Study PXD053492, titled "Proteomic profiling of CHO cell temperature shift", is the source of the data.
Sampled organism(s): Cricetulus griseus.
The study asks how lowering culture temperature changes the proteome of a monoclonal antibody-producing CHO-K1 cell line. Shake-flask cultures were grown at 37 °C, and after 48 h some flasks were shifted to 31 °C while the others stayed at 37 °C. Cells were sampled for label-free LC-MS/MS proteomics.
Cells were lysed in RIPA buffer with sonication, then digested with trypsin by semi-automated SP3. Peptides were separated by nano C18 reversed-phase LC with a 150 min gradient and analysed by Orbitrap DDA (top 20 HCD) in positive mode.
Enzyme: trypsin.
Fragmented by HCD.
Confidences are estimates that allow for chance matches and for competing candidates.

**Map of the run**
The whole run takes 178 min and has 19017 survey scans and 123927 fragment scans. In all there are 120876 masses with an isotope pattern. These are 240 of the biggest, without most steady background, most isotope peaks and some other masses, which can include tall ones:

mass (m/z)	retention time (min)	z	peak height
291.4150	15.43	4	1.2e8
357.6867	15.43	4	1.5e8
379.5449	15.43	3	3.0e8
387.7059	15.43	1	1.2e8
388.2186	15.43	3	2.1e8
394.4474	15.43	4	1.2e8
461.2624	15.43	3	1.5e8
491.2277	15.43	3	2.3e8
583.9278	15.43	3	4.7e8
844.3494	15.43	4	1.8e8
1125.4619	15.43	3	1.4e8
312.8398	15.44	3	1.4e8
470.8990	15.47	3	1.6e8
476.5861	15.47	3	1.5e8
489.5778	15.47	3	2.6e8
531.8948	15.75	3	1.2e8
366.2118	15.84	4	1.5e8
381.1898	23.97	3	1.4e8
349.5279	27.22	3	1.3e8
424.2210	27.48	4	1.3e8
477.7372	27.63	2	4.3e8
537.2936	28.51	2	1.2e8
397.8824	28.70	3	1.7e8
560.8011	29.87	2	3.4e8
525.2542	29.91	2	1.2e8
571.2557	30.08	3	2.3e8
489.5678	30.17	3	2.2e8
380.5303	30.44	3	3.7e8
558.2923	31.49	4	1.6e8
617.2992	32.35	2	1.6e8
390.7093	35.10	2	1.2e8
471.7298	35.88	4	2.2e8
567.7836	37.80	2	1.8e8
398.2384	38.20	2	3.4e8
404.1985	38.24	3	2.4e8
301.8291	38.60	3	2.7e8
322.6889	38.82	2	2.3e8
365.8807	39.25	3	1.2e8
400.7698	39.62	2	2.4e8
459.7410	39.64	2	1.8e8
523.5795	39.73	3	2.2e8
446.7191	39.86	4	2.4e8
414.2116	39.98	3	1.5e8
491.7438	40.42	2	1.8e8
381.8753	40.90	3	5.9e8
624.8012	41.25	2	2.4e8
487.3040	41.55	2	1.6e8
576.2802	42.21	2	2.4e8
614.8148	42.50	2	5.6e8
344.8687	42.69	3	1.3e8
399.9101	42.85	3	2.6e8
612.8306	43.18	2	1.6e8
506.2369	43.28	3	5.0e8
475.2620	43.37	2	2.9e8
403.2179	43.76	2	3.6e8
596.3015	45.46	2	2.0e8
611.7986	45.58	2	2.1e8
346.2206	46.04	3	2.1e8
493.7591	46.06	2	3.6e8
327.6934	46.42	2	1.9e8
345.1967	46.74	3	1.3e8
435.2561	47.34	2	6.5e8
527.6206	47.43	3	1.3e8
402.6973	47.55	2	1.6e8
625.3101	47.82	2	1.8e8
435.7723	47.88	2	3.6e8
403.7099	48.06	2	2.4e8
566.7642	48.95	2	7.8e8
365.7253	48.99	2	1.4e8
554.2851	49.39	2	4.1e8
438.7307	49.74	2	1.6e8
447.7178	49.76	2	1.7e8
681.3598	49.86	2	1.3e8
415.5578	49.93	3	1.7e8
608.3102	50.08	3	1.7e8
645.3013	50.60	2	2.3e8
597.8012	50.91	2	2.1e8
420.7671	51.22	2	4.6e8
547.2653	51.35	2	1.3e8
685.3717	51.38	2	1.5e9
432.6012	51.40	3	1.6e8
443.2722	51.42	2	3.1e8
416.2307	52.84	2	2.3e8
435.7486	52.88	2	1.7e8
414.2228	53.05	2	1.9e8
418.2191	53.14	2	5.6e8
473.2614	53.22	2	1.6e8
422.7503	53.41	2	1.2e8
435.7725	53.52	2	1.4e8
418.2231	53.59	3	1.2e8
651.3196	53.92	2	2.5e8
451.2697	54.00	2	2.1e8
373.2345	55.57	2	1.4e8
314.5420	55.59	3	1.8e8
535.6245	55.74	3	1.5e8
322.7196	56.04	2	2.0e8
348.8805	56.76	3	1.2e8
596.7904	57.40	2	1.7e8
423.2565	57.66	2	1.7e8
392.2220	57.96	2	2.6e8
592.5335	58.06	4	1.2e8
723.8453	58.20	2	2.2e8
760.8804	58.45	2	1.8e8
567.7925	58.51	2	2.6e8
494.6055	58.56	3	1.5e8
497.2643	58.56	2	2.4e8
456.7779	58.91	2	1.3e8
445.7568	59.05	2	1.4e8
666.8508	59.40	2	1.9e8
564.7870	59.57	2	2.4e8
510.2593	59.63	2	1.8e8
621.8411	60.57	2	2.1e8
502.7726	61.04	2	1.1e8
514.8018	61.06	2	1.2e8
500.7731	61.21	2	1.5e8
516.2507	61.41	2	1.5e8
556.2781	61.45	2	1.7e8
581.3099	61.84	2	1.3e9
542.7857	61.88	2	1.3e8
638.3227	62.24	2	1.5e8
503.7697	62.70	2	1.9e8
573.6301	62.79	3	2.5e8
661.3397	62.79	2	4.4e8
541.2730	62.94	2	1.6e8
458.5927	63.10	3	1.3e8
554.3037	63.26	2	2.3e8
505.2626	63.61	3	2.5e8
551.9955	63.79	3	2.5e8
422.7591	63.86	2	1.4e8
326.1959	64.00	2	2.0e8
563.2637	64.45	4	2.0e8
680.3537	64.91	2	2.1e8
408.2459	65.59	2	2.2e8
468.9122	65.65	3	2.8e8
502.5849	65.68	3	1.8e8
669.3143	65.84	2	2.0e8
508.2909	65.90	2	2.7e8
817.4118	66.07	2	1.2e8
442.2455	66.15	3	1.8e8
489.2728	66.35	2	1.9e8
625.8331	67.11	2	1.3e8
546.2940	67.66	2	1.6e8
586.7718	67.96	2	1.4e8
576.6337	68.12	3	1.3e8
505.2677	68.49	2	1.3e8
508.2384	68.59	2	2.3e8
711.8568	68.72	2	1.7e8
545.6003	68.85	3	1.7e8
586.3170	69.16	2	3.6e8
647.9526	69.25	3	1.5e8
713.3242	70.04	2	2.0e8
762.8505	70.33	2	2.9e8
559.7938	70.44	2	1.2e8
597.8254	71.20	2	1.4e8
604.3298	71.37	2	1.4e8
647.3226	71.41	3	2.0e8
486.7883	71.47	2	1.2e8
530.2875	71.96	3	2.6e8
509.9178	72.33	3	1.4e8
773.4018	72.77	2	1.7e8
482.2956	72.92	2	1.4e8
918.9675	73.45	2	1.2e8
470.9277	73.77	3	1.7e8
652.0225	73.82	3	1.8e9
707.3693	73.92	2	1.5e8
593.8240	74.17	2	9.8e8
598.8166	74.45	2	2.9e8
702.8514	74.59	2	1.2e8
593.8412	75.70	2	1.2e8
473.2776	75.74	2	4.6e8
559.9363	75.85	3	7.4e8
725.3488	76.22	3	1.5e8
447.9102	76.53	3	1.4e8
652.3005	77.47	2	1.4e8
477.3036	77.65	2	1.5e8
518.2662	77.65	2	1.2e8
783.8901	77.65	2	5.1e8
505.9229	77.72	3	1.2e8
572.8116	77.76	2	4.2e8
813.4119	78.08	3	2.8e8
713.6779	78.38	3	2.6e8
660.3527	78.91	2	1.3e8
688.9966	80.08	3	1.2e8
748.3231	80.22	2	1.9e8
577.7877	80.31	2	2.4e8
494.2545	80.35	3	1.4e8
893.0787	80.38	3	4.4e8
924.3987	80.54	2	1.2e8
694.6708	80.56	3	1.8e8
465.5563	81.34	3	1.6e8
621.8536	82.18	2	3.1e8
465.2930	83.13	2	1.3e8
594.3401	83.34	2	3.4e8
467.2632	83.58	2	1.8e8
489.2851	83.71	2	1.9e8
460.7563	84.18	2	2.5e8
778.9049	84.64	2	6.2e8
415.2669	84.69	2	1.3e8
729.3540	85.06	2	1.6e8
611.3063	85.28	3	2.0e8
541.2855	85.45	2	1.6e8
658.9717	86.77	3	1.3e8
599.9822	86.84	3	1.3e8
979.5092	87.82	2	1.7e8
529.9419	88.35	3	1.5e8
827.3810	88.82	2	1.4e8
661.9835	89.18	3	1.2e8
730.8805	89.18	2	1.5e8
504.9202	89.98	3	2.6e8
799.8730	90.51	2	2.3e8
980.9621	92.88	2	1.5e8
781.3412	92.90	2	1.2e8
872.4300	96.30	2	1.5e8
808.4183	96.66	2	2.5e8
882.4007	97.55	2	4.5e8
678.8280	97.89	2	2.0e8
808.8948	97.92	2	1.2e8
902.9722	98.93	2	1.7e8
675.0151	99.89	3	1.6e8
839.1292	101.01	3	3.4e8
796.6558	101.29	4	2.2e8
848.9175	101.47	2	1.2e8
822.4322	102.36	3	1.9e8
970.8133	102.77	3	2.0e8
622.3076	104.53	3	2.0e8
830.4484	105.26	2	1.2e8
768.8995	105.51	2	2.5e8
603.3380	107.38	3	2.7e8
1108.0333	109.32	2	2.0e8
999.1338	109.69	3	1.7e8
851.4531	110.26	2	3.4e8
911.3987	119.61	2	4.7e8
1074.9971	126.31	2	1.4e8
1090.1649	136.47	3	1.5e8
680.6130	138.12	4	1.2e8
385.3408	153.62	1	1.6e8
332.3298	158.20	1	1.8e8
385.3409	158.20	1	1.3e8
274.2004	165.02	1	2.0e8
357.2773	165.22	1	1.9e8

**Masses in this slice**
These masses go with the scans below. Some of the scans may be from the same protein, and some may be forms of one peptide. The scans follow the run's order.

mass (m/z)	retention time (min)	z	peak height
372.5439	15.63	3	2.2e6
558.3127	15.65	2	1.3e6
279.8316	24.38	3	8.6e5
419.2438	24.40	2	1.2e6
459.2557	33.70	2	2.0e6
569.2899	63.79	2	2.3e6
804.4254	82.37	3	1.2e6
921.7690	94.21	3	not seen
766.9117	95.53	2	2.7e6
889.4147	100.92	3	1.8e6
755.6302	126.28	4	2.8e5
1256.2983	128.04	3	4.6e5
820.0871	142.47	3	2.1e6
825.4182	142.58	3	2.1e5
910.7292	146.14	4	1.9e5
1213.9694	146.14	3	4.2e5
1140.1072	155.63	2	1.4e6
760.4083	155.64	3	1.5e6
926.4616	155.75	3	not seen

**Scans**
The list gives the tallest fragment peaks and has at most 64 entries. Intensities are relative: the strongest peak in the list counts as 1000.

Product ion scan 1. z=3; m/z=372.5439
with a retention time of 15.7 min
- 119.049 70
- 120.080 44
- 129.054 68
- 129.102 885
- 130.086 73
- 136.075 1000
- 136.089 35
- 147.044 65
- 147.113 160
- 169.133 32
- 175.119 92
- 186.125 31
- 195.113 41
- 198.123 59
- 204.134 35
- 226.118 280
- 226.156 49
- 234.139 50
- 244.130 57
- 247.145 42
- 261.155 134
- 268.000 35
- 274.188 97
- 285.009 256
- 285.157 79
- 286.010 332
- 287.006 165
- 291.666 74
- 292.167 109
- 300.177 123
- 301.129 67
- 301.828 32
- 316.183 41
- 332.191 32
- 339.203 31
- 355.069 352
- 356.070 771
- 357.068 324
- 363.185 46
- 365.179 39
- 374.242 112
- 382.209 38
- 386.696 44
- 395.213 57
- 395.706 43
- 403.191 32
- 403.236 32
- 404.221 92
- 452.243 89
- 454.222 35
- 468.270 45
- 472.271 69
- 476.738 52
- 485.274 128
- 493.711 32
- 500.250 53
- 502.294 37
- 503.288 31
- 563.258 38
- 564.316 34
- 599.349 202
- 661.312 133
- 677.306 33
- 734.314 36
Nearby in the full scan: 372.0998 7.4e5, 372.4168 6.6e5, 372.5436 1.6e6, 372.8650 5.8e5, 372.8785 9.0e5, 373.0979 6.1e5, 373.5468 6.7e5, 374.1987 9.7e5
Candidate: YKPQPQINK (0.99)
Protein: Phosphatidylinositol-3-phosphatase SAC1 (Sacm1l, A0A8C2LW02)
Labelled peaks: 136.075 -> Imm-Y | 129.102 -> y1-H2O | 599.349 -> y5 | 147.113 -> y1 | 261.155 -> y2 | 485.274 -> y4-NH3 | 300.177 -> y5++ | 374.242 -> y3 | 292.167 -> b2 | 404.221 -> y7-NH3++ | 291.666 -> y5-NH3++ | 130.086 -> y1-NH3 | 244.130 -> y2-NH3 | 500.250 -> b4-NH3 | 363.185 -> b6-NH3++ | 468.270 -> y8-NH3++ | 195.113 -> b3++ | 502.294 -> y4 | 564.316 -> internal PQPQI | 339.203 -> internal PQI

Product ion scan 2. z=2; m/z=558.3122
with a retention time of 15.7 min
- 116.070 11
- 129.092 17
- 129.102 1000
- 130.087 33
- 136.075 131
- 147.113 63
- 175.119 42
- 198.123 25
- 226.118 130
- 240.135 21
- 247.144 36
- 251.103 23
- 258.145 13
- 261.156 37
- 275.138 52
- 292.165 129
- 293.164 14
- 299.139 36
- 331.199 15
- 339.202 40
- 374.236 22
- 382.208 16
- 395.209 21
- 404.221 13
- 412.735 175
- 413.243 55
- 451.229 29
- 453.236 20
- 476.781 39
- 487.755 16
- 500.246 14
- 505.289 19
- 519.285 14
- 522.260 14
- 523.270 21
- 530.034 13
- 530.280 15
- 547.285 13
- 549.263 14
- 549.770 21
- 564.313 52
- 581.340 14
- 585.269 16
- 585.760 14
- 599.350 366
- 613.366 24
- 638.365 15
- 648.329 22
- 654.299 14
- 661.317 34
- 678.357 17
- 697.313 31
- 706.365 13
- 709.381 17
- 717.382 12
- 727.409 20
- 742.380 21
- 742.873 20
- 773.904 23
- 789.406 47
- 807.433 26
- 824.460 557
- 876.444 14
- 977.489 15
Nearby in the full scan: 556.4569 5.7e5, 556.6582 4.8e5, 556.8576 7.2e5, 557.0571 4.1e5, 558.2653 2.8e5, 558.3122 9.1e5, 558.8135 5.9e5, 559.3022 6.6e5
The same neutral mass as scan 1, at another charge and at about the same time. The peaks in common include scan 1's b2, y1, y2, y3 and y5.
Candidate: YKPQPQINK (0.99)
Protein: Phosphatidylinositol-3-phosphatase SAC1 (Sacm1l, A0A8C2LW02)
Labelled peaks: 129.102 -> y1-H2O | 824.460 -> y7 | 599.350 -> y5 | 412.735 -> y7++ | 136.075 -> Imm-Y | 226.118 -> internal PQ | 292.165 -> b2 | 147.113 -> y1 | 275.138 -> b2-NH3 | 564.313 -> internal PQPQI | 339.202 -> internal PQI | 476.781 -> y8++ | 261.156 -> y2 | 130.087 -> y1-NH3 | 451.229 -> internal PQPQ | 807.433 -> y7-NH3 | 198.123 -> internal PQ-CO | 374.236 -> y3 | 742.380 -> b6 | 727.409 -> y6 | 678.357 -> internal PQPQIN | 500.246 -> b4-NH3 | 404.221 -> y7-NH3++

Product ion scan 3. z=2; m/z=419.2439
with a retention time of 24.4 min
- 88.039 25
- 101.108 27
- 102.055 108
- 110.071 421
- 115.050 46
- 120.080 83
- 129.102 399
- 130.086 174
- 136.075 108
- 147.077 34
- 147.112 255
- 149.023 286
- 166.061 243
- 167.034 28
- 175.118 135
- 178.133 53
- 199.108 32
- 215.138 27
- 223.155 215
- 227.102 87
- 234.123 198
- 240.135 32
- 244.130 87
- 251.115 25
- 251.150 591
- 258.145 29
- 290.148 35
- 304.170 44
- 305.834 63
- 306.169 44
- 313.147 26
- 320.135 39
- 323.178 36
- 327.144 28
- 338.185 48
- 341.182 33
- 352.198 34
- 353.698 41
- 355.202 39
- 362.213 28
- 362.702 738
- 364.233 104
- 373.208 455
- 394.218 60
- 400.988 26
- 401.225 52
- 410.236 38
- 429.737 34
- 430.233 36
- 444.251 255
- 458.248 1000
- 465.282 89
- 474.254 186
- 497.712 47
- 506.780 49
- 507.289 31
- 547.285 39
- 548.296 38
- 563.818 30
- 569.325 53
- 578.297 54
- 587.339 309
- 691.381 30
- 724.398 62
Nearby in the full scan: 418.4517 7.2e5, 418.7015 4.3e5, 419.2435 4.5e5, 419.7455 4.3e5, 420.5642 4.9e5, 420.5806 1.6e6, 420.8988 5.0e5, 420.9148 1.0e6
Candidate: LHITPEK (0.99)
Protein: Phosphatidylinositol-3-phosphatase SAC1 (Sacm1l, A0A8C2LW02)
Labelled peaks: 362.702 -> y6++ | 251.150 -> b2 | 373.208 -> y3 | 110.071 -> Imm-H | 129.102 -> y1-H2O | 587.339 -> y5 | 147.112 -> y1 | 223.155 -> a2 | 474.254 -> y4 | 130.086 -> y1-NH3 | 102.055 -> Imm-E | 364.233 -> b3 | 465.282 -> b4 | 227.102 -> internal PE | 724.398 -> y6 | 569.325 -> y5-H2O | 353.698 -> y6-H2O++ | 355.202 -> y3-H2O | 410.236 -> precursor-H2O++ | 352.198 -> internal HIT | 199.108 -> internal TP | 691.381 -> b6 | 258.145 -> y2-H2O | 101.108 -> Imm-K | 215.138 -> internal IT

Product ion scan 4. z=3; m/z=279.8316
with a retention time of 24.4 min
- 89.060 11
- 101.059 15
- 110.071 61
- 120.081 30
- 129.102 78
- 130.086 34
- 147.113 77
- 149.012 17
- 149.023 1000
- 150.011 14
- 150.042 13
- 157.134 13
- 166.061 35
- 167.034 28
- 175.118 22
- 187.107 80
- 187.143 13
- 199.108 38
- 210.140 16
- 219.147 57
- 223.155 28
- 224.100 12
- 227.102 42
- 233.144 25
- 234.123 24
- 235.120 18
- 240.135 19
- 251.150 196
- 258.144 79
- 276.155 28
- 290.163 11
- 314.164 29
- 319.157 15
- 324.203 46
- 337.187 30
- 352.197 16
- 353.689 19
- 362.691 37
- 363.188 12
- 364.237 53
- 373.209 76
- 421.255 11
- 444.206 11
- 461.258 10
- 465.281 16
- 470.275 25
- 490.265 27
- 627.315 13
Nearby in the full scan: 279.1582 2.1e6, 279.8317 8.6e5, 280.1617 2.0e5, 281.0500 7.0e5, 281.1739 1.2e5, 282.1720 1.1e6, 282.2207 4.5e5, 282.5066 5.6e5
Same neutral mass as scan 3, at another charge and at about the same time. Shared peaks include that scan's b2, b3, b4, y1 and y3.
Candidate: LHITPEK (0.99)
Protein: Phosphatidylinositol-3-phosphatase SAC1 (Sacm1l, A0A8C2LW02)
Labelled peaks: 251.150 -> b2 | 187.107 -> y3++ | 258.144 -> y2-H2O | 129.102 -> y1-H2O | 147.113 -> y1 | 373.209 -> y3 | 110.071 -> Imm-H | 364.237 -> b3 | 130.086 -> y1-NH3 | 337.187 -> b6-H2O++ | 223.155 -> a2 | 276.155 -> y2 | 233.144 -> b4++ | 352.197 -> internal HIT | 465.281 -> b4

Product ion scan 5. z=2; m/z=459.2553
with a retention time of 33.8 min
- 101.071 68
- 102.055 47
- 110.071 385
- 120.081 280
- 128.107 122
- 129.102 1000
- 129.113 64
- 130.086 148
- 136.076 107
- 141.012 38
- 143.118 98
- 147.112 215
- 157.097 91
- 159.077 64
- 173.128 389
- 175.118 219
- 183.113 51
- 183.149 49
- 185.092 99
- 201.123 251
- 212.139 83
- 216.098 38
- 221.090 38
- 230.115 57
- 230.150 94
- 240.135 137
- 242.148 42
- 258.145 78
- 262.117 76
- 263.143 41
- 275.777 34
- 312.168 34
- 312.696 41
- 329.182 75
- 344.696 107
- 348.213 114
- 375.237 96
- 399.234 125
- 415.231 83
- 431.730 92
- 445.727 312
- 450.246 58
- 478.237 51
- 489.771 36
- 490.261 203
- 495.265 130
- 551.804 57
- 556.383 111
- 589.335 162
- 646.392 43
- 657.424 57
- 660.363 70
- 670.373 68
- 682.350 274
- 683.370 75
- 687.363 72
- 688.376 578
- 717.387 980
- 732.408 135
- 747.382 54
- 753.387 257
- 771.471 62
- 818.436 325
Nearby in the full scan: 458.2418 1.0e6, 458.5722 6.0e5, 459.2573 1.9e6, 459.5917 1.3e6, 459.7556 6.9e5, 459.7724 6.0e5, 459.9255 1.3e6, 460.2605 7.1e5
Candidate: VTGAVDVTR (0.99)
Protein: Perilipin (Plin3, G3HCI0)
Labelled peaks: 717.387 -> y7 | 173.128 -> a2 | 818.436 -> y8 | 201.123 -> b2 | 175.118 -> y1 | 490.261 -> y4 | 589.335 -> y5 | 240.135 -> b3-H2O | 375.237 -> y3 | 230.150 -> a3 | 258.145 -> b3 | 329.182 -> b4 | 660.363 -> y6 | 129.113 -> Imm-R | 450.246 -> precursor-H2O++ | 230.115 -> internal TGA | 183.113 -> b2-H2O

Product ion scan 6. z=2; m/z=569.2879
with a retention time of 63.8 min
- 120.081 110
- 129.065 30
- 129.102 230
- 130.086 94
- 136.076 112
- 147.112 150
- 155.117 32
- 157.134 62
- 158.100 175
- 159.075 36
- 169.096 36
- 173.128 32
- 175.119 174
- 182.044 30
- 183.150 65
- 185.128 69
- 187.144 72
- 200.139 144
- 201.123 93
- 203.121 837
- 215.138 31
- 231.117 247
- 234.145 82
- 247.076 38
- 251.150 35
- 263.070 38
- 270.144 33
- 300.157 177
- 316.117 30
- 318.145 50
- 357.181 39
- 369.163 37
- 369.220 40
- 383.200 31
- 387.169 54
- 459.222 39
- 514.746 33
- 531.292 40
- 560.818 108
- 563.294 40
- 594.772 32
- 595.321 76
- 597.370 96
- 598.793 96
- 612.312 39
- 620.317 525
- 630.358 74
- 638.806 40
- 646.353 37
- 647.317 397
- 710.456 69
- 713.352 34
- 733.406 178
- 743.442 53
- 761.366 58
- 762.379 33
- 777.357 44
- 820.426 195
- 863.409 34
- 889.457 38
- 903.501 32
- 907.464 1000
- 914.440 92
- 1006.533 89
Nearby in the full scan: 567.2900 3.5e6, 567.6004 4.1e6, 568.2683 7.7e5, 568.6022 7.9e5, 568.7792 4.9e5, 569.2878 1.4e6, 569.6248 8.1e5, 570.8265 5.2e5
Candidate: MVSSLGSGMIR (0.99)
Protein: Phosphatidylinositol-3-phosphatase SAC1 (Sacm1l, A0A8C2LW02)
Labelled peaks: 907.464 -> y9 | 203.121 -> a2 | 620.317 -> y6 | 231.117 -> b2 | 820.426 -> y8 | 733.406 -> y7 | 175.119 -> y1 | 201.123 -> internal SL | 1006.533 -> y10 | 387.169 -> b4-H2O | 318.145 -> b3 | 563.294 -> y5 | 889.457 -> y9-H2O | 173.128 -> internal SL-CO

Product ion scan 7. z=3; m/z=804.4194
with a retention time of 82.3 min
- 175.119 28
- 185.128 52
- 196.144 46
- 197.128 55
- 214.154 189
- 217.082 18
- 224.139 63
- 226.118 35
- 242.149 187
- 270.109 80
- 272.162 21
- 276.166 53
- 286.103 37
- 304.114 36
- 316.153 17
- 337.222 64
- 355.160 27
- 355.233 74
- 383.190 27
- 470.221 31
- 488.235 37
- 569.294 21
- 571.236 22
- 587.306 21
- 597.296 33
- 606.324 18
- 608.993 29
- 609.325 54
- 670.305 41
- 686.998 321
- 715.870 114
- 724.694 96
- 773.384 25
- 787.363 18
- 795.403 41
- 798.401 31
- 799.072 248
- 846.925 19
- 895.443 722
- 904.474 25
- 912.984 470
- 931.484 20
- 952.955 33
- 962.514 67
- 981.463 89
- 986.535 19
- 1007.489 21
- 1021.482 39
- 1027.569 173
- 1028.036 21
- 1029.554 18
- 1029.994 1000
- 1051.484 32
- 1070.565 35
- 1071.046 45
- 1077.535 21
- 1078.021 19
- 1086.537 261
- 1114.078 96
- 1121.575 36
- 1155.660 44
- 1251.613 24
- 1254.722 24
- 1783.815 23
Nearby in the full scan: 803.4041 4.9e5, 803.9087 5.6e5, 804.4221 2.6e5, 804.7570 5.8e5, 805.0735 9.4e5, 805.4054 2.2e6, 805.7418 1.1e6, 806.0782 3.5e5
Candidate: ALSSEVPQESEVKPC[Carbamidomethyl]LLQLQR (0.90)
Protein: Cullin-7 isoform X1 (Cul7, A0A9J7J2Q4)
Labelled peaks: 912.984 -> y15++ | 1027.569 -> y8 | 1114.078 -> y19++ | 355.233 -> internal LLQ | 962.514 -> y16++ | 185.128 -> b2 | 1155.660 -> y9 | 795.403 -> b8-NH3 | 670.305 -> internal PQESEV | 488.235 -> b5 | 286.103 -> internal SSE-H2O | 304.114 -> internal SSE | 1070.565 -> y18++ | 470.221 -> b5-H2O | 175.119 -> y1 | 355.160 -> internal PQE | 904.474 -> y15-NH3++ | 1254.722 -> y10 | 571.236 -> internal PQESE | 272.162 -> b3 | 587.306 -> b6 | 569.294 -> b6-H2O | 316.153 -> internal SEV

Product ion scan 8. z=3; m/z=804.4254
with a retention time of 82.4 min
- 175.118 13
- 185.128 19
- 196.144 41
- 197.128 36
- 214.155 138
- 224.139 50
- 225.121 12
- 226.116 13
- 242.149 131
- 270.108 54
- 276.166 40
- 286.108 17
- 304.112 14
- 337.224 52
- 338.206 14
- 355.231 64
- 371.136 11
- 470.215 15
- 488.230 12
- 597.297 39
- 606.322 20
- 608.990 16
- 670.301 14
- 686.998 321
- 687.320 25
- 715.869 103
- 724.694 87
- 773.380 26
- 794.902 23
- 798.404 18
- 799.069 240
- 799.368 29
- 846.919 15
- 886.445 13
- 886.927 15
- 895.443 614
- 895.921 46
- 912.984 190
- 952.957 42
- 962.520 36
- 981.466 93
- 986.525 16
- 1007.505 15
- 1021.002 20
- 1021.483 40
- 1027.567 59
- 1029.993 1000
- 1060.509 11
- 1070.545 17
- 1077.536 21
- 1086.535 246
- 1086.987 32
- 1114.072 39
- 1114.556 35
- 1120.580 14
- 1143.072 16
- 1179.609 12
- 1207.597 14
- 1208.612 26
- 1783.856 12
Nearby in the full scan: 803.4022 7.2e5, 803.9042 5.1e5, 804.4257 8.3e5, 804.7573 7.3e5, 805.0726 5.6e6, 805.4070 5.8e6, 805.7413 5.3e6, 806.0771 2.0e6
The same precursor as scan 7 and at about the same time. Shared peaks include that scan's b2, b5, y1, y8, y15++, y16++, y18++ and y19++.
Candidate: ALSSEVPQESEVKPC[Carbamidomethyl]LLQLQR (0.90)
Protein: Cullin-7 isoform X1 (Cul7, A0A9J7J2Q4)
Labelled peaks: 912.984 -> y15++ | 1027.567 -> y8 | 1114.072 -> y19++ | 962.520 -> y16++ | 185.128 -> b2 | 1070.545 -> y18++ | 470.215 -> b5-H2O | 175.118 -> y1 | 488.230 -> b5

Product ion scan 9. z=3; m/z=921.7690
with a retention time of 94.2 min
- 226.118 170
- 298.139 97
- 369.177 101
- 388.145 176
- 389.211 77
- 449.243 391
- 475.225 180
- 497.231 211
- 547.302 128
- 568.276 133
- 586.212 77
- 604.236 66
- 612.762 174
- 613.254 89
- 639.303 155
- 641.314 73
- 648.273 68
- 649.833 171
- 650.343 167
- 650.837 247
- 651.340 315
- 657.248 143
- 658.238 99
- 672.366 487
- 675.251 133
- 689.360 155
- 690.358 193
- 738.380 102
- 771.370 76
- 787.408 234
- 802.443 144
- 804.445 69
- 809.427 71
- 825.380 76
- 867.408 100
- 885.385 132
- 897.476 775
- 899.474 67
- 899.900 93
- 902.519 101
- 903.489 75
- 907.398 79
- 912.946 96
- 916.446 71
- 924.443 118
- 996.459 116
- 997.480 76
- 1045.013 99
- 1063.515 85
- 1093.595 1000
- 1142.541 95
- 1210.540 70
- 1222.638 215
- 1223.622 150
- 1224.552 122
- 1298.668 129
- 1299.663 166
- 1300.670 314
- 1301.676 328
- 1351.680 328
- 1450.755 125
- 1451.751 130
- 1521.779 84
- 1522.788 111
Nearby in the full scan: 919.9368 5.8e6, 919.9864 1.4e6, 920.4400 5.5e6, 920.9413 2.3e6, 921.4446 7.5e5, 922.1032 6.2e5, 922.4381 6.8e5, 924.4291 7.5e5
Candidate: [Acetyl]-SSNGTDAPAEAQAAVEEPVPQPSVVDR (0.90)
Protein: Perilipin (Plin3, G3HCI0)
Labelled peaks: 1093.595 -> y10 | 897.476 -> y8 | 672.366 -> y6 | 449.243 -> y8++ | 1351.680 -> y12 | 1222.638 -> y11 | 497.231 -> internal PAEAQ | 388.145 -> b4 | 226.118 -> internal PQ | 657.248 -> b7-H2O | 675.251 -> b7 | 1451.751 -> y13 isotope | 547.302 -> y10++ | 1450.755 -> y13 | 1522.788 -> y14 isotope | 369.177 -> internal APAE | 298.139 -> internal PAE | 1521.779 -> y14 | 389.211 -> y3 | 586.212 -> b6-H2O

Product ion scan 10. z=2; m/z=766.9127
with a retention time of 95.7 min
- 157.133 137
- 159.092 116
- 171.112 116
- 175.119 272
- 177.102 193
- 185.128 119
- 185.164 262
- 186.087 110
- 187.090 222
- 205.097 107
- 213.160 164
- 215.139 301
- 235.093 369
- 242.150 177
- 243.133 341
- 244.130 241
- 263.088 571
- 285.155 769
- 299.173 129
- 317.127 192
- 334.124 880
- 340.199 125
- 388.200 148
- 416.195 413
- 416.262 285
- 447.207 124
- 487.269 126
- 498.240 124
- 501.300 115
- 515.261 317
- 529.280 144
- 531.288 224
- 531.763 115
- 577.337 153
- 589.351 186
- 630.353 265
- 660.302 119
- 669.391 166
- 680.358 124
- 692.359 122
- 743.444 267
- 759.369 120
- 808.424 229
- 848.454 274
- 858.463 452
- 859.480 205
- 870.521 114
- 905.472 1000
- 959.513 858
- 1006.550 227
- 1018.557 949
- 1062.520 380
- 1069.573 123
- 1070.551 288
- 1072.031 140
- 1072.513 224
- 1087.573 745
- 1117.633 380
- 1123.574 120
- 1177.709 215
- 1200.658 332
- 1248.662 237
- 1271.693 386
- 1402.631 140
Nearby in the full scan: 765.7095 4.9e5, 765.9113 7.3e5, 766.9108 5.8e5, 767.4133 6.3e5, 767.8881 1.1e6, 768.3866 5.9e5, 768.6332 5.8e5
Candidate: VGQMVIGGVDSMLVK (0.99)
Protein: Perilipin (Plin3, G3HCI0)
Labelled peaks: 905.472 -> y9 | 1018.557 -> y10 | 285.155 -> b3 | 416.195 -> b4 | 1117.633 -> y11 | 515.261 -> b5 | 848.454 -> y8 | 1248.662 -> y12 | 317.127 -> internal GQM | 577.337 -> y5 | 388.200 -> a4 | 487.269 -> a5 | 498.240 -> b5-NH3 | 680.358 -> y13-NH3++ | 692.359 -> y6

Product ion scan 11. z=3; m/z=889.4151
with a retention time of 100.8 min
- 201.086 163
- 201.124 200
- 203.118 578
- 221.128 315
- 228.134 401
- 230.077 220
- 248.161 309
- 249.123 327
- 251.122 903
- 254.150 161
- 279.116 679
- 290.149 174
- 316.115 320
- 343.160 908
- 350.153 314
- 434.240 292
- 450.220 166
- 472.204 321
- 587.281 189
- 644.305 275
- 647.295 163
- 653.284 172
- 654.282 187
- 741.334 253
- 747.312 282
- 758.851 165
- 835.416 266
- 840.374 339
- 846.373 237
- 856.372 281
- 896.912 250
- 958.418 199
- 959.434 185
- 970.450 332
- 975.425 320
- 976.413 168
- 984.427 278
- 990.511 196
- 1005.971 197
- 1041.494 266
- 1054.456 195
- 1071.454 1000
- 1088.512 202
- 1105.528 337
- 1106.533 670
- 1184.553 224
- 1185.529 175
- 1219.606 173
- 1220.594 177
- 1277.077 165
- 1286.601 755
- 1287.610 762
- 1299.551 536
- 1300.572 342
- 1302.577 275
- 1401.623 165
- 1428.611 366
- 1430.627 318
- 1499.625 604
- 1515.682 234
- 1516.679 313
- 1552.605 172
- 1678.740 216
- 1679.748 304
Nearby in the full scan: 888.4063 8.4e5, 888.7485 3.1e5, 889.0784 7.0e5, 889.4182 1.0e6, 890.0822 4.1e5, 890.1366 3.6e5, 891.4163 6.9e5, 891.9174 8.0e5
Candidate: INDLEAAFIYN[Deamidated]DPTLEVC[Carbamidomethyl]HSESK (0.80)
Protein: Transcription initiation factor TFIID subunit 2 (LOC113830752, A0A9J7JYI6), if the peptide is right
Labelled peaks: 343.160 -> b3 | 1287.610 -> y11 isotope | 1286.601 -> y11 | 1499.625 -> y13-NH3 | 228.134 -> b2 | 840.374 -> y14++ | 970.450 -> y16++ | 472.204 -> internal NDLE | 975.425 -> y8 | 1516.679 -> y13 | 1679.748 -> y14 | 747.312 -> y6 | 1041.494 -> y18++ | 896.912 -> y15++ | 846.373 -> y7 | 1088.512 -> y9 | 1005.971 -> y17++ | 587.281 -> y5 | 290.149 -> internal AAF | 450.220 -> y4 | 1277.077 -> y22++ | 1401.623 -> y12

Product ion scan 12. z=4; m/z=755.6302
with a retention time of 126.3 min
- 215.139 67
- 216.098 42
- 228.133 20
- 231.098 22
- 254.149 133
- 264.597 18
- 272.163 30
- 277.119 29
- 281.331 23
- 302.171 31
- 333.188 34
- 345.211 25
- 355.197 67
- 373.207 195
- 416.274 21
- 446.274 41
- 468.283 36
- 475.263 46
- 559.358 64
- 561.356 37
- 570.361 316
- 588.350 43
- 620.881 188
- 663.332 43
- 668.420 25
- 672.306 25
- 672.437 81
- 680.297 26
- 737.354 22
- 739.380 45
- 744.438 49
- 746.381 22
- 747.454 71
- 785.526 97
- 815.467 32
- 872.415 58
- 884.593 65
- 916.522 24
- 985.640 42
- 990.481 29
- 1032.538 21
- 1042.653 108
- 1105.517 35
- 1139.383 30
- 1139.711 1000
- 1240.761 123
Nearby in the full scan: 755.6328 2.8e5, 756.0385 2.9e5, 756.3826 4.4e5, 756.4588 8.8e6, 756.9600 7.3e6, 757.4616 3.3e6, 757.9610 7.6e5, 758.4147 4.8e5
Candidate: SQVEDLQATFSGIHSFQDLTAGVLAQTR (0.60)
Protein: Perilipin (Plin3, G3HCI0), if the peptide is right
Labelled peaks: 744.438 -> y7 | 475.263 -> y4 | 588.350 -> y5 | 216.098 -> b2 | 815.467 -> y8 | 916.522 -> y9

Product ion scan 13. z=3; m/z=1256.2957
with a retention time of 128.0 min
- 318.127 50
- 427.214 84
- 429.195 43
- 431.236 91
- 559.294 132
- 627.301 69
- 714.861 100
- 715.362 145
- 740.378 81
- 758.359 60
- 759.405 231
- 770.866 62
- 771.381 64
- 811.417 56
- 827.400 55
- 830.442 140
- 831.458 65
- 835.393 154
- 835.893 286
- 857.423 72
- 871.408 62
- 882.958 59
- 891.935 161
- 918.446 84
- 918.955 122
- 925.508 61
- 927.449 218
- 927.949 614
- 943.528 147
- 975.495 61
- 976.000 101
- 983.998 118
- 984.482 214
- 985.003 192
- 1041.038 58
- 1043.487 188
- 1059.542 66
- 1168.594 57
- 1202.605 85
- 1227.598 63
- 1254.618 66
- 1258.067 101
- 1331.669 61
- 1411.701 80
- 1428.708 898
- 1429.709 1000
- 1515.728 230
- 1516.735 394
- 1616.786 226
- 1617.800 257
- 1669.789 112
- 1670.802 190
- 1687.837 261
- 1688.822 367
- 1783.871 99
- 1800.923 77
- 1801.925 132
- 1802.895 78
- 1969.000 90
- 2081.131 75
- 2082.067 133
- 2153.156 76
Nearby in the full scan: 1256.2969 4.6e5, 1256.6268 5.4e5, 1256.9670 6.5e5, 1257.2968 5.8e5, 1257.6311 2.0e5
Candidate: SEAWADNRLPLTDAELALIATSPEGSDLASLQQQR (0.99)
Protein: Perilipin (Plin3, G3HCI0)
Labelled peaks: 1429.709 -> y13 isotope | 1428.708 -> y13 | 1516.735 -> y14 isotope | 835.893 -> y16-NH3++ | 1687.837 -> y16 | 1617.800 -> y15 isotope | 759.405 -> y6 | 1515.728 -> y14 | 1616.786 -> y15 | 927.449 -> b17++ | 1670.802 -> y16-NH3 | 1043.487 -> b9 | 891.935 -> b16++ | 835.393 -> b15++ | 943.528 -> y8 | 715.362 -> y13++ isotope | 830.442 -> y7 | 1801.925 -> y17 isotope | 559.294 -> y4 | 918.955 -> b17-NH3++ | 983.998 -> b18++ | 1669.789 -> b15 | 976.000 -> b18-NH3++ isotope | 714.861 -> y13++ | 1783.871 -> y17-NH3 | 431.236 -> y3 | 1202.605 -> y11 | 918.446 -> b17-H2O++ | 1411.701 -> y13-NH3 | 1800.923 -> y17 | 627.301 -> internal PLTDAE | 770.866 -> b14++ | 925.508 -> y8-H2O | 975.495 -> b18-NH3++ | 1331.669 -> y12 | 758.359 -> y14++ | 1041.038 -> y20-NH3++ | 429.195 -> internal DAEL

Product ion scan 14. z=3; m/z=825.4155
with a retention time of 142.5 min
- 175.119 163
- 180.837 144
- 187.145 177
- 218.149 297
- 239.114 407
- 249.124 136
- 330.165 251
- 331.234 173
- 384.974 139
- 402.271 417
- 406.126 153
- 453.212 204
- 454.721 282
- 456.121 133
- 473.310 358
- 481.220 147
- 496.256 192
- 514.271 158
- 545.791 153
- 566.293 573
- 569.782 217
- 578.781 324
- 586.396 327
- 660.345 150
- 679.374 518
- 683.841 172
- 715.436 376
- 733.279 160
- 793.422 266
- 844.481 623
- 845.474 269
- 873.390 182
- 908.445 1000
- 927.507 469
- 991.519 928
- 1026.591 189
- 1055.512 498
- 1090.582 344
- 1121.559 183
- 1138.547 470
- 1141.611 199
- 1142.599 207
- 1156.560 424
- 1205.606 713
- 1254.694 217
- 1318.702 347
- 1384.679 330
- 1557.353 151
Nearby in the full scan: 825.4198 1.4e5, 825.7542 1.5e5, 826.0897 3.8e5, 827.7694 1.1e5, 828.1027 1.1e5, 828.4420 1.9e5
Candidate: THVDILNDFTLDVM[Oxidation]EELAALAK (0.99)
Protein: Uridine 5'-monophosphate synthase (Umps, G3GSP0)
Labelled peaks: 908.445 -> b8 | 991.519 -> y9 | 1205.606 -> y11 | 844.481 -> y8 | 566.293 -> b5 | 679.374 -> b6 | 1055.512 -> b9 | 1138.547 -> b10-H2O | 1156.560 -> b10 | 402.271 -> y4 | 239.114 -> b2 | 715.436 -> y7 | 473.310 -> y5 | 1318.702 -> y12 | 1090.582 -> y10 | 1384.679 -> b12 | 586.396 -> y6 | 578.781 -> b10++ | 218.149 -> y2 | 454.721 -> b8++ | 793.422 -> b7 | 330.165 -> internal TLD | 1254.694 -> y12-CH4SO | 569.782 -> b10-H2O++ | 453.212 -> b4 | 1141.611 -> y11-CH4SO | 496.256 -> y9++ | 331.234 -> y3 | 683.841 -> b12-H2O++ | 406.126 -> internal M[Oxidation]EE | 545.791 -> y10++ | 249.124 -> internal FT

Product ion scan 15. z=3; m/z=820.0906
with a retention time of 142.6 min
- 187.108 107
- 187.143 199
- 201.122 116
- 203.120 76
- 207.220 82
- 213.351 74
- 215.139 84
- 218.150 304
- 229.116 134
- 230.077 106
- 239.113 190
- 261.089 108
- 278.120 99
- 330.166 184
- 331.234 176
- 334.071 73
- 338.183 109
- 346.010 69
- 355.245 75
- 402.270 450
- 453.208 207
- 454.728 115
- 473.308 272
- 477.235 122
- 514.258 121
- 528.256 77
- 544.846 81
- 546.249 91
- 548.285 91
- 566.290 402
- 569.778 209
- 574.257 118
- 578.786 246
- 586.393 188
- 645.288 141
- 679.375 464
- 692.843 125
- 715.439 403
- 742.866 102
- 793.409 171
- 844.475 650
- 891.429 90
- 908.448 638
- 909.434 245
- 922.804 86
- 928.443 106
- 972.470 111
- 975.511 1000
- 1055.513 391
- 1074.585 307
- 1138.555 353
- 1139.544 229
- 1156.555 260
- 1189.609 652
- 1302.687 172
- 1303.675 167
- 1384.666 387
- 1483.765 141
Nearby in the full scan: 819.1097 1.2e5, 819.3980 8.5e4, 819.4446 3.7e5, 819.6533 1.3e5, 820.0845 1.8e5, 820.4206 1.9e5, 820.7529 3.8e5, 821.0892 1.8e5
Against scan 14, the neutral mass is about 15.97 Da lighter. Shared peaks include that scan's b12, y2, y3, y4, y5, y6, y7 and y8. Moved by the same mass: that scan's y10 to 1074.585, y11 to 1189.609.
Candidate: THVDILNDFTLDVMEELAALAK (0.99)
Protein: Uridine 5'-monophosphate synthase (Umps, G3GSP0)
Labelled peaks: 975.511 -> y9 | 1189.609 -> y11 | 844.475 -> y8 | 908.448 -> b8 | 679.375 -> b6 | 402.270 -> y4 | 715.439 -> y7 | 566.290 -> b5 | 1055.513 -> b9 | 1384.666 -> b12 | 1138.555 -> b10-H2O | 1074.585 -> y10 | 218.150 -> y2 | 473.308 -> y5 | 1156.555 -> b10 | 578.786 -> b10++ | 1139.544 -> b10-NH3 | 569.778 -> b10-H2O++ | 453.208 -> b4 | 187.143 -> internal TL-CO | 239.113 -> b2 | 586.393 -> y6 | 330.166 -> internal TLD | 331.234 -> y3 | 1302.687 -> y12 | 793.409 -> b7 | 1483.765 -> b13 | 229.116 -> internal DI | 692.843 -> b12++ | 477.235 -> internal DFTL | 201.122 -> y2-NH3 | 454.728 -> b8++ | 338.183 -> b3 | 261.089 -> internal ME | 230.077 -> internal ND | 548.285 -> b5-H2O | 891.429 -> b8-NH3 | 215.139 -> internal TL | 528.256 -> b9++

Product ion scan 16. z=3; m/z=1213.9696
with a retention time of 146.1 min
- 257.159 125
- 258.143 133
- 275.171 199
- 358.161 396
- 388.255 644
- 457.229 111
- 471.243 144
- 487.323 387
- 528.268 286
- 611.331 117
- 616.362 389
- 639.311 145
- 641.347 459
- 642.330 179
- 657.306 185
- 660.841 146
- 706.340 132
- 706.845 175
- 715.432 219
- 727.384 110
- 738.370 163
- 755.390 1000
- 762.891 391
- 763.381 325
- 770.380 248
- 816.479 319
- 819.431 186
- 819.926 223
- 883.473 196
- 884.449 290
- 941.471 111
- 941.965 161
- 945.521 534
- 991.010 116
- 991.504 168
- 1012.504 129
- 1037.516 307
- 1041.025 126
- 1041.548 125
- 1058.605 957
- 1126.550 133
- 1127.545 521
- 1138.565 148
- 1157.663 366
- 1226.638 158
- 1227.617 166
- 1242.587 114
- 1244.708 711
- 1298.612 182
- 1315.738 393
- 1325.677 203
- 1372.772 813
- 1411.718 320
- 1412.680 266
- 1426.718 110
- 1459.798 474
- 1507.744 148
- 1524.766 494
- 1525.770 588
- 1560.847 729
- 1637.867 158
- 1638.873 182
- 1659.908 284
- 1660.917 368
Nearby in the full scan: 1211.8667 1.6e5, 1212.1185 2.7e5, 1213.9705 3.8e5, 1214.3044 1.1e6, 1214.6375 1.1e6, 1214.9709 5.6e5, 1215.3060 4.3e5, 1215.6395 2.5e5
Candidate: LVEGEINPGQTC[Carbamidomethyl]LIIEDVVTSGASVLETVEVLQK (0.99)
Protein: Uridine 5'-monophosphate synthase (Umps, G3GSP0)
Labelled peaks: 755.390 -> b7 | 1058.605 -> y9 | 1372.772 -> y13 | 1560.847 -> y15 | 1244.708 -> y11 | 388.255 -> y3 | 1525.770 -> b14 isotope | 945.521 -> y8 | 1524.766 -> b14 | 1459.798 -> y14 | 641.347 -> b6 | 358.161 -> internal IED | 1315.738 -> y12 | 616.362 -> y5 | 487.323 -> y4 | 1660.917 -> y16 isotope | 1157.663 -> y10 | 816.479 -> y7 | 1037.516 -> b10 | 528.268 -> b5 | 1659.908 -> y16 | 715.432 -> y6 | 275.171 -> y2 | 1298.612 -> b12 | 1638.873 -> b15 isotope | 738.370 -> b7-NH3 | 1637.867 -> b15 | 1138.565 -> b11 | 1507.744 -> b14-NH3 | 471.243 -> internal IIED | 258.143 -> y2-NH3 | 257.159 -> y2-H2O | 457.229 -> internal IEDV

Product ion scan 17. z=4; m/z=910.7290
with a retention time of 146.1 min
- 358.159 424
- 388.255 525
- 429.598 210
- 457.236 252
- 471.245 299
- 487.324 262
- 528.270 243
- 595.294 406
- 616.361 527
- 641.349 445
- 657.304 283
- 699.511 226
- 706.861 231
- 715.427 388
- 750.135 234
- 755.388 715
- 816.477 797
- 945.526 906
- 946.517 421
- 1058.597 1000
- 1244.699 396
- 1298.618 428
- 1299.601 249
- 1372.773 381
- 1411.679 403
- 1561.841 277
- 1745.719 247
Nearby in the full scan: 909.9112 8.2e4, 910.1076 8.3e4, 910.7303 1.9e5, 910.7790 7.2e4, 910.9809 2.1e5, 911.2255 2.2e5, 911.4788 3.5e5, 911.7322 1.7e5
The same neutral mass as scan 16, at another charge and at about the same time. Recurring here: scan 16's y4, y5, y6, y7, y8, y9, y11 and y13.
Candidate: LVEGEINPGQTC[Carbamidomethyl]LIIEDVVTSGASVLETVEVLQK (0.90)
Protein: Uridine 5'-monophosphate synthase (Umps, G3GSP0)
Labelled peaks: 1058.597 -> y9 | 945.526 -> y8 | 816.477 -> y7 | 755.388 -> b7 | 616.361 -> y5 | 388.255 -> y3 | 641.349 -> b6 | 1298.618 -> b12 | 358.159 -> internal IED | 1411.679 -> b13 | 1244.699 -> y11 | 715.427 -> y6 | 1372.773 -> y13 | 471.245 -> internal IIED | 657.304 -> internal PGQTC[Carbamidomethyl]L | 487.324 -> y4 | 528.270 -> b5

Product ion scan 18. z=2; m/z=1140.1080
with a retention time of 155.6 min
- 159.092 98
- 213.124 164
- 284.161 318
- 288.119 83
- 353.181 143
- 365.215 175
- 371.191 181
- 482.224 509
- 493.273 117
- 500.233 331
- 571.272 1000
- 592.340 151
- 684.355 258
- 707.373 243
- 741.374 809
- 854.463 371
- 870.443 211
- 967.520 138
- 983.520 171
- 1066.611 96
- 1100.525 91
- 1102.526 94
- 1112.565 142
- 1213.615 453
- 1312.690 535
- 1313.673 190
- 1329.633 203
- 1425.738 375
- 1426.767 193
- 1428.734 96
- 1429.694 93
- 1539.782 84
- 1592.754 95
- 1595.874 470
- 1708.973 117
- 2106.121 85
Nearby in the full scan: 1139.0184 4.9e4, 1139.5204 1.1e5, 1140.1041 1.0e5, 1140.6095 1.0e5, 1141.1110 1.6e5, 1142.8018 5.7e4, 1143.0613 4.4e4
Candidate: [Acetyl]-AVASEALGLLVTELYDVQAFK (0.99)
Protein: Uridine 5'-monophosphate synthase (Umps, G3GSP0)
Labelled peaks: 571.272 -> b6 | 741.374 -> b8 | 1312.690 -> y11 | 482.224 -> b5-H2O | 1595.874 -> y14 | 1213.615 -> y10 | 1425.738 -> y12 | 854.463 -> b9 | 500.233 -> b5 | 284.161 -> b3 | 684.355 -> b7 | 707.373 -> y6 | 870.443 -> y7 | 371.191 -> b4 | 365.215 -> y3 | 983.520 -> y8 | 213.124 -> b2 | 592.340 -> y5 | 353.181 -> b4-H2O | 1112.565 -> y9 | 493.273 -> y4 | 1708.973 -> y15 | 1066.611 -> b11 | 288.119 -> internal ASE

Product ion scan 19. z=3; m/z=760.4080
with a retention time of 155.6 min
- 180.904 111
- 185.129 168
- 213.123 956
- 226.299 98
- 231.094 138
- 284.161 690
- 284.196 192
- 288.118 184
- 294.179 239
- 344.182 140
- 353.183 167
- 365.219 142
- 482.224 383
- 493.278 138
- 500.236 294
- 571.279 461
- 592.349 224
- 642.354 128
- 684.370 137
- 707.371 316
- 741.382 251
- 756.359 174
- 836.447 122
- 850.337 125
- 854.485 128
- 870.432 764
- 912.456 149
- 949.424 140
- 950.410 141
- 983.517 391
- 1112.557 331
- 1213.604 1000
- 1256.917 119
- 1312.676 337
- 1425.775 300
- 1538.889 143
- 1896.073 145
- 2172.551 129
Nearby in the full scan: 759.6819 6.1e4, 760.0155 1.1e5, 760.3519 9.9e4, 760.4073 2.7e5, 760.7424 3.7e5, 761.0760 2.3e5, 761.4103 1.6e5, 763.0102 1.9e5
The same neutral mass as scan 18, at another charge and at about the same time. The peaks in common include scan 18's y4, y5, y6, y7, y8, y9, y10 and y11.
Candidate: [Acetyl]-AVASEALGLLVTELYDVQAFK (0.99)
Protein: Uridine 5'-monophosphate synthase (Umps, G3GSP0)
Labelled peaks: 1213.604 -> y10 | 213.123 -> b2 | 870.432 -> y7 | 284.161 -> b3 | 571.279 -> b6 | 983.517 -> y8 | 482.224 -> b5-H2O | 1312.676 -> y11 | 1112.557 -> y9 | 707.371 -> y6 | 1425.775 -> y12 | 500.236 -> b5 | 741.382 -> b8 | 294.179 -> y2 | 592.349 -> y5 | 284.196 -> internal LGL | 288.118 -> internal ASE | 185.129 -> a2 | 353.183 -> b4-H2O | 365.219 -> y3 | 344.182 -> internal TEL | 493.278 -> y4 | 684.370 -> b7 | 836.447 -> b9-H2O

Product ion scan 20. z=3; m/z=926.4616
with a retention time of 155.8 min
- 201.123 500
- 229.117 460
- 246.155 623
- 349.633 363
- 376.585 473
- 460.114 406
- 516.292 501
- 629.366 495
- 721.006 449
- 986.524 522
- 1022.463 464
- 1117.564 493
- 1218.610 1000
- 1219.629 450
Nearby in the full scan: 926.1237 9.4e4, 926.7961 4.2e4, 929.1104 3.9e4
Candidate: DLEEGLEMGSSALLLTMEDLLQAAAR at M+1 (0.90)
Protein: Peroxisomal ATPase PEX6 (PEX6, A0A061IR73)
Labelled peaks: 1218.610 -> y11 | 246.155 -> y2 | 986.524 -> y9 | 516.292 -> y5 | 201.123 -> a2 | 629.366 -> y6 | 1117.564 -> y10 | 229.117 -> b2

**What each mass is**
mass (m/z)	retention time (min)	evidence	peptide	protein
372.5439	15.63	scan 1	YKPQPQINK	Sacm1l
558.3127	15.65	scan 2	YKPQPQINK	Sacm1l
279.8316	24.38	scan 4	LHITPEK	Sacm1l
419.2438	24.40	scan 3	LHITPEK	Sacm1l
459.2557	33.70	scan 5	VTGAVDVTR	Plin3
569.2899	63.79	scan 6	MVSSLGSGMIR	Sacm1l
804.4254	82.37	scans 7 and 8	ALSSEVPQESEVKPC[Carbamidomethyl]LLQLQR	Cul7
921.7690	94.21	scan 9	[Acetyl]-SSNGTDAPAEAQAAVEEPVPQPSVVDR	Plin3
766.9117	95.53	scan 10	VGQMVIGGVDSMLVK	Plin3
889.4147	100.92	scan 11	INDLEAAFIYN[Deamidated]DPTLEVC[Carbamidomethyl]HSESK (uncertain)	Transcription initiation factor TFIID subunit 2 (A0A9J7JYI6), if the peptide is right
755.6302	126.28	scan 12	SQVEDLQATFSGIHSFQDLTAGVLAQTR (uncertain)	Plin3, if the peptide is right
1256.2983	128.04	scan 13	SEAWADNRLPLTDAELALIATSPEGSDLASLQQQR	Plin3
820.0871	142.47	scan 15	THVDILNDFTLDVMEELAALAK	Umps
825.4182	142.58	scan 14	THVDILNDFTLDVM[Oxidation]EELAALAK	Umps
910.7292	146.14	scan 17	LVEGEINPGQTC[Carbamidomethyl]LIIEDVVTSGASVLETVEVLQK	Umps
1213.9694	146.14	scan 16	LVEGEINPGQTC[Carbamidomethyl]LIIEDVVTSGASVLETVEVLQK	Umps
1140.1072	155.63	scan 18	[Acetyl]-AVASEALGLLVTELYDVQAFK	Umps
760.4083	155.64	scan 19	[Acetyl]-AVASEALGLLVTELYDVQAFK	Umps
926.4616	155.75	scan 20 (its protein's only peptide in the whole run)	DLEEGLEMGSSALLLTMEDLLQAAAR at M+1	PEX6 (rests on one peptide)

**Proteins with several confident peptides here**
- Scans 1, 2, 3, 4 and 6: 3 peptides of Phosphatidylinositol-3-phosphatase SAC1 (Sacm1l, A0A8C2LW02). These scans cover residues 10-16, 271-279 and 323-333 of its 586 residues.
- Scans 5, 9, 10 and 13: 4 peptides of Perilipin (Plin3, G3HCI0). These scans cover residues 2-28, 151-159 and 185-234 of its 440 residues. Scan 12 may belong here too.
- Scans 14, 15, 16, 17, 18 and 19: 3 peptides of Uridine 5'-monophosphate synthase (Umps, G3GSP0). These scans cover residues 2-22, 108-141 and 282-303 of its 480 residues.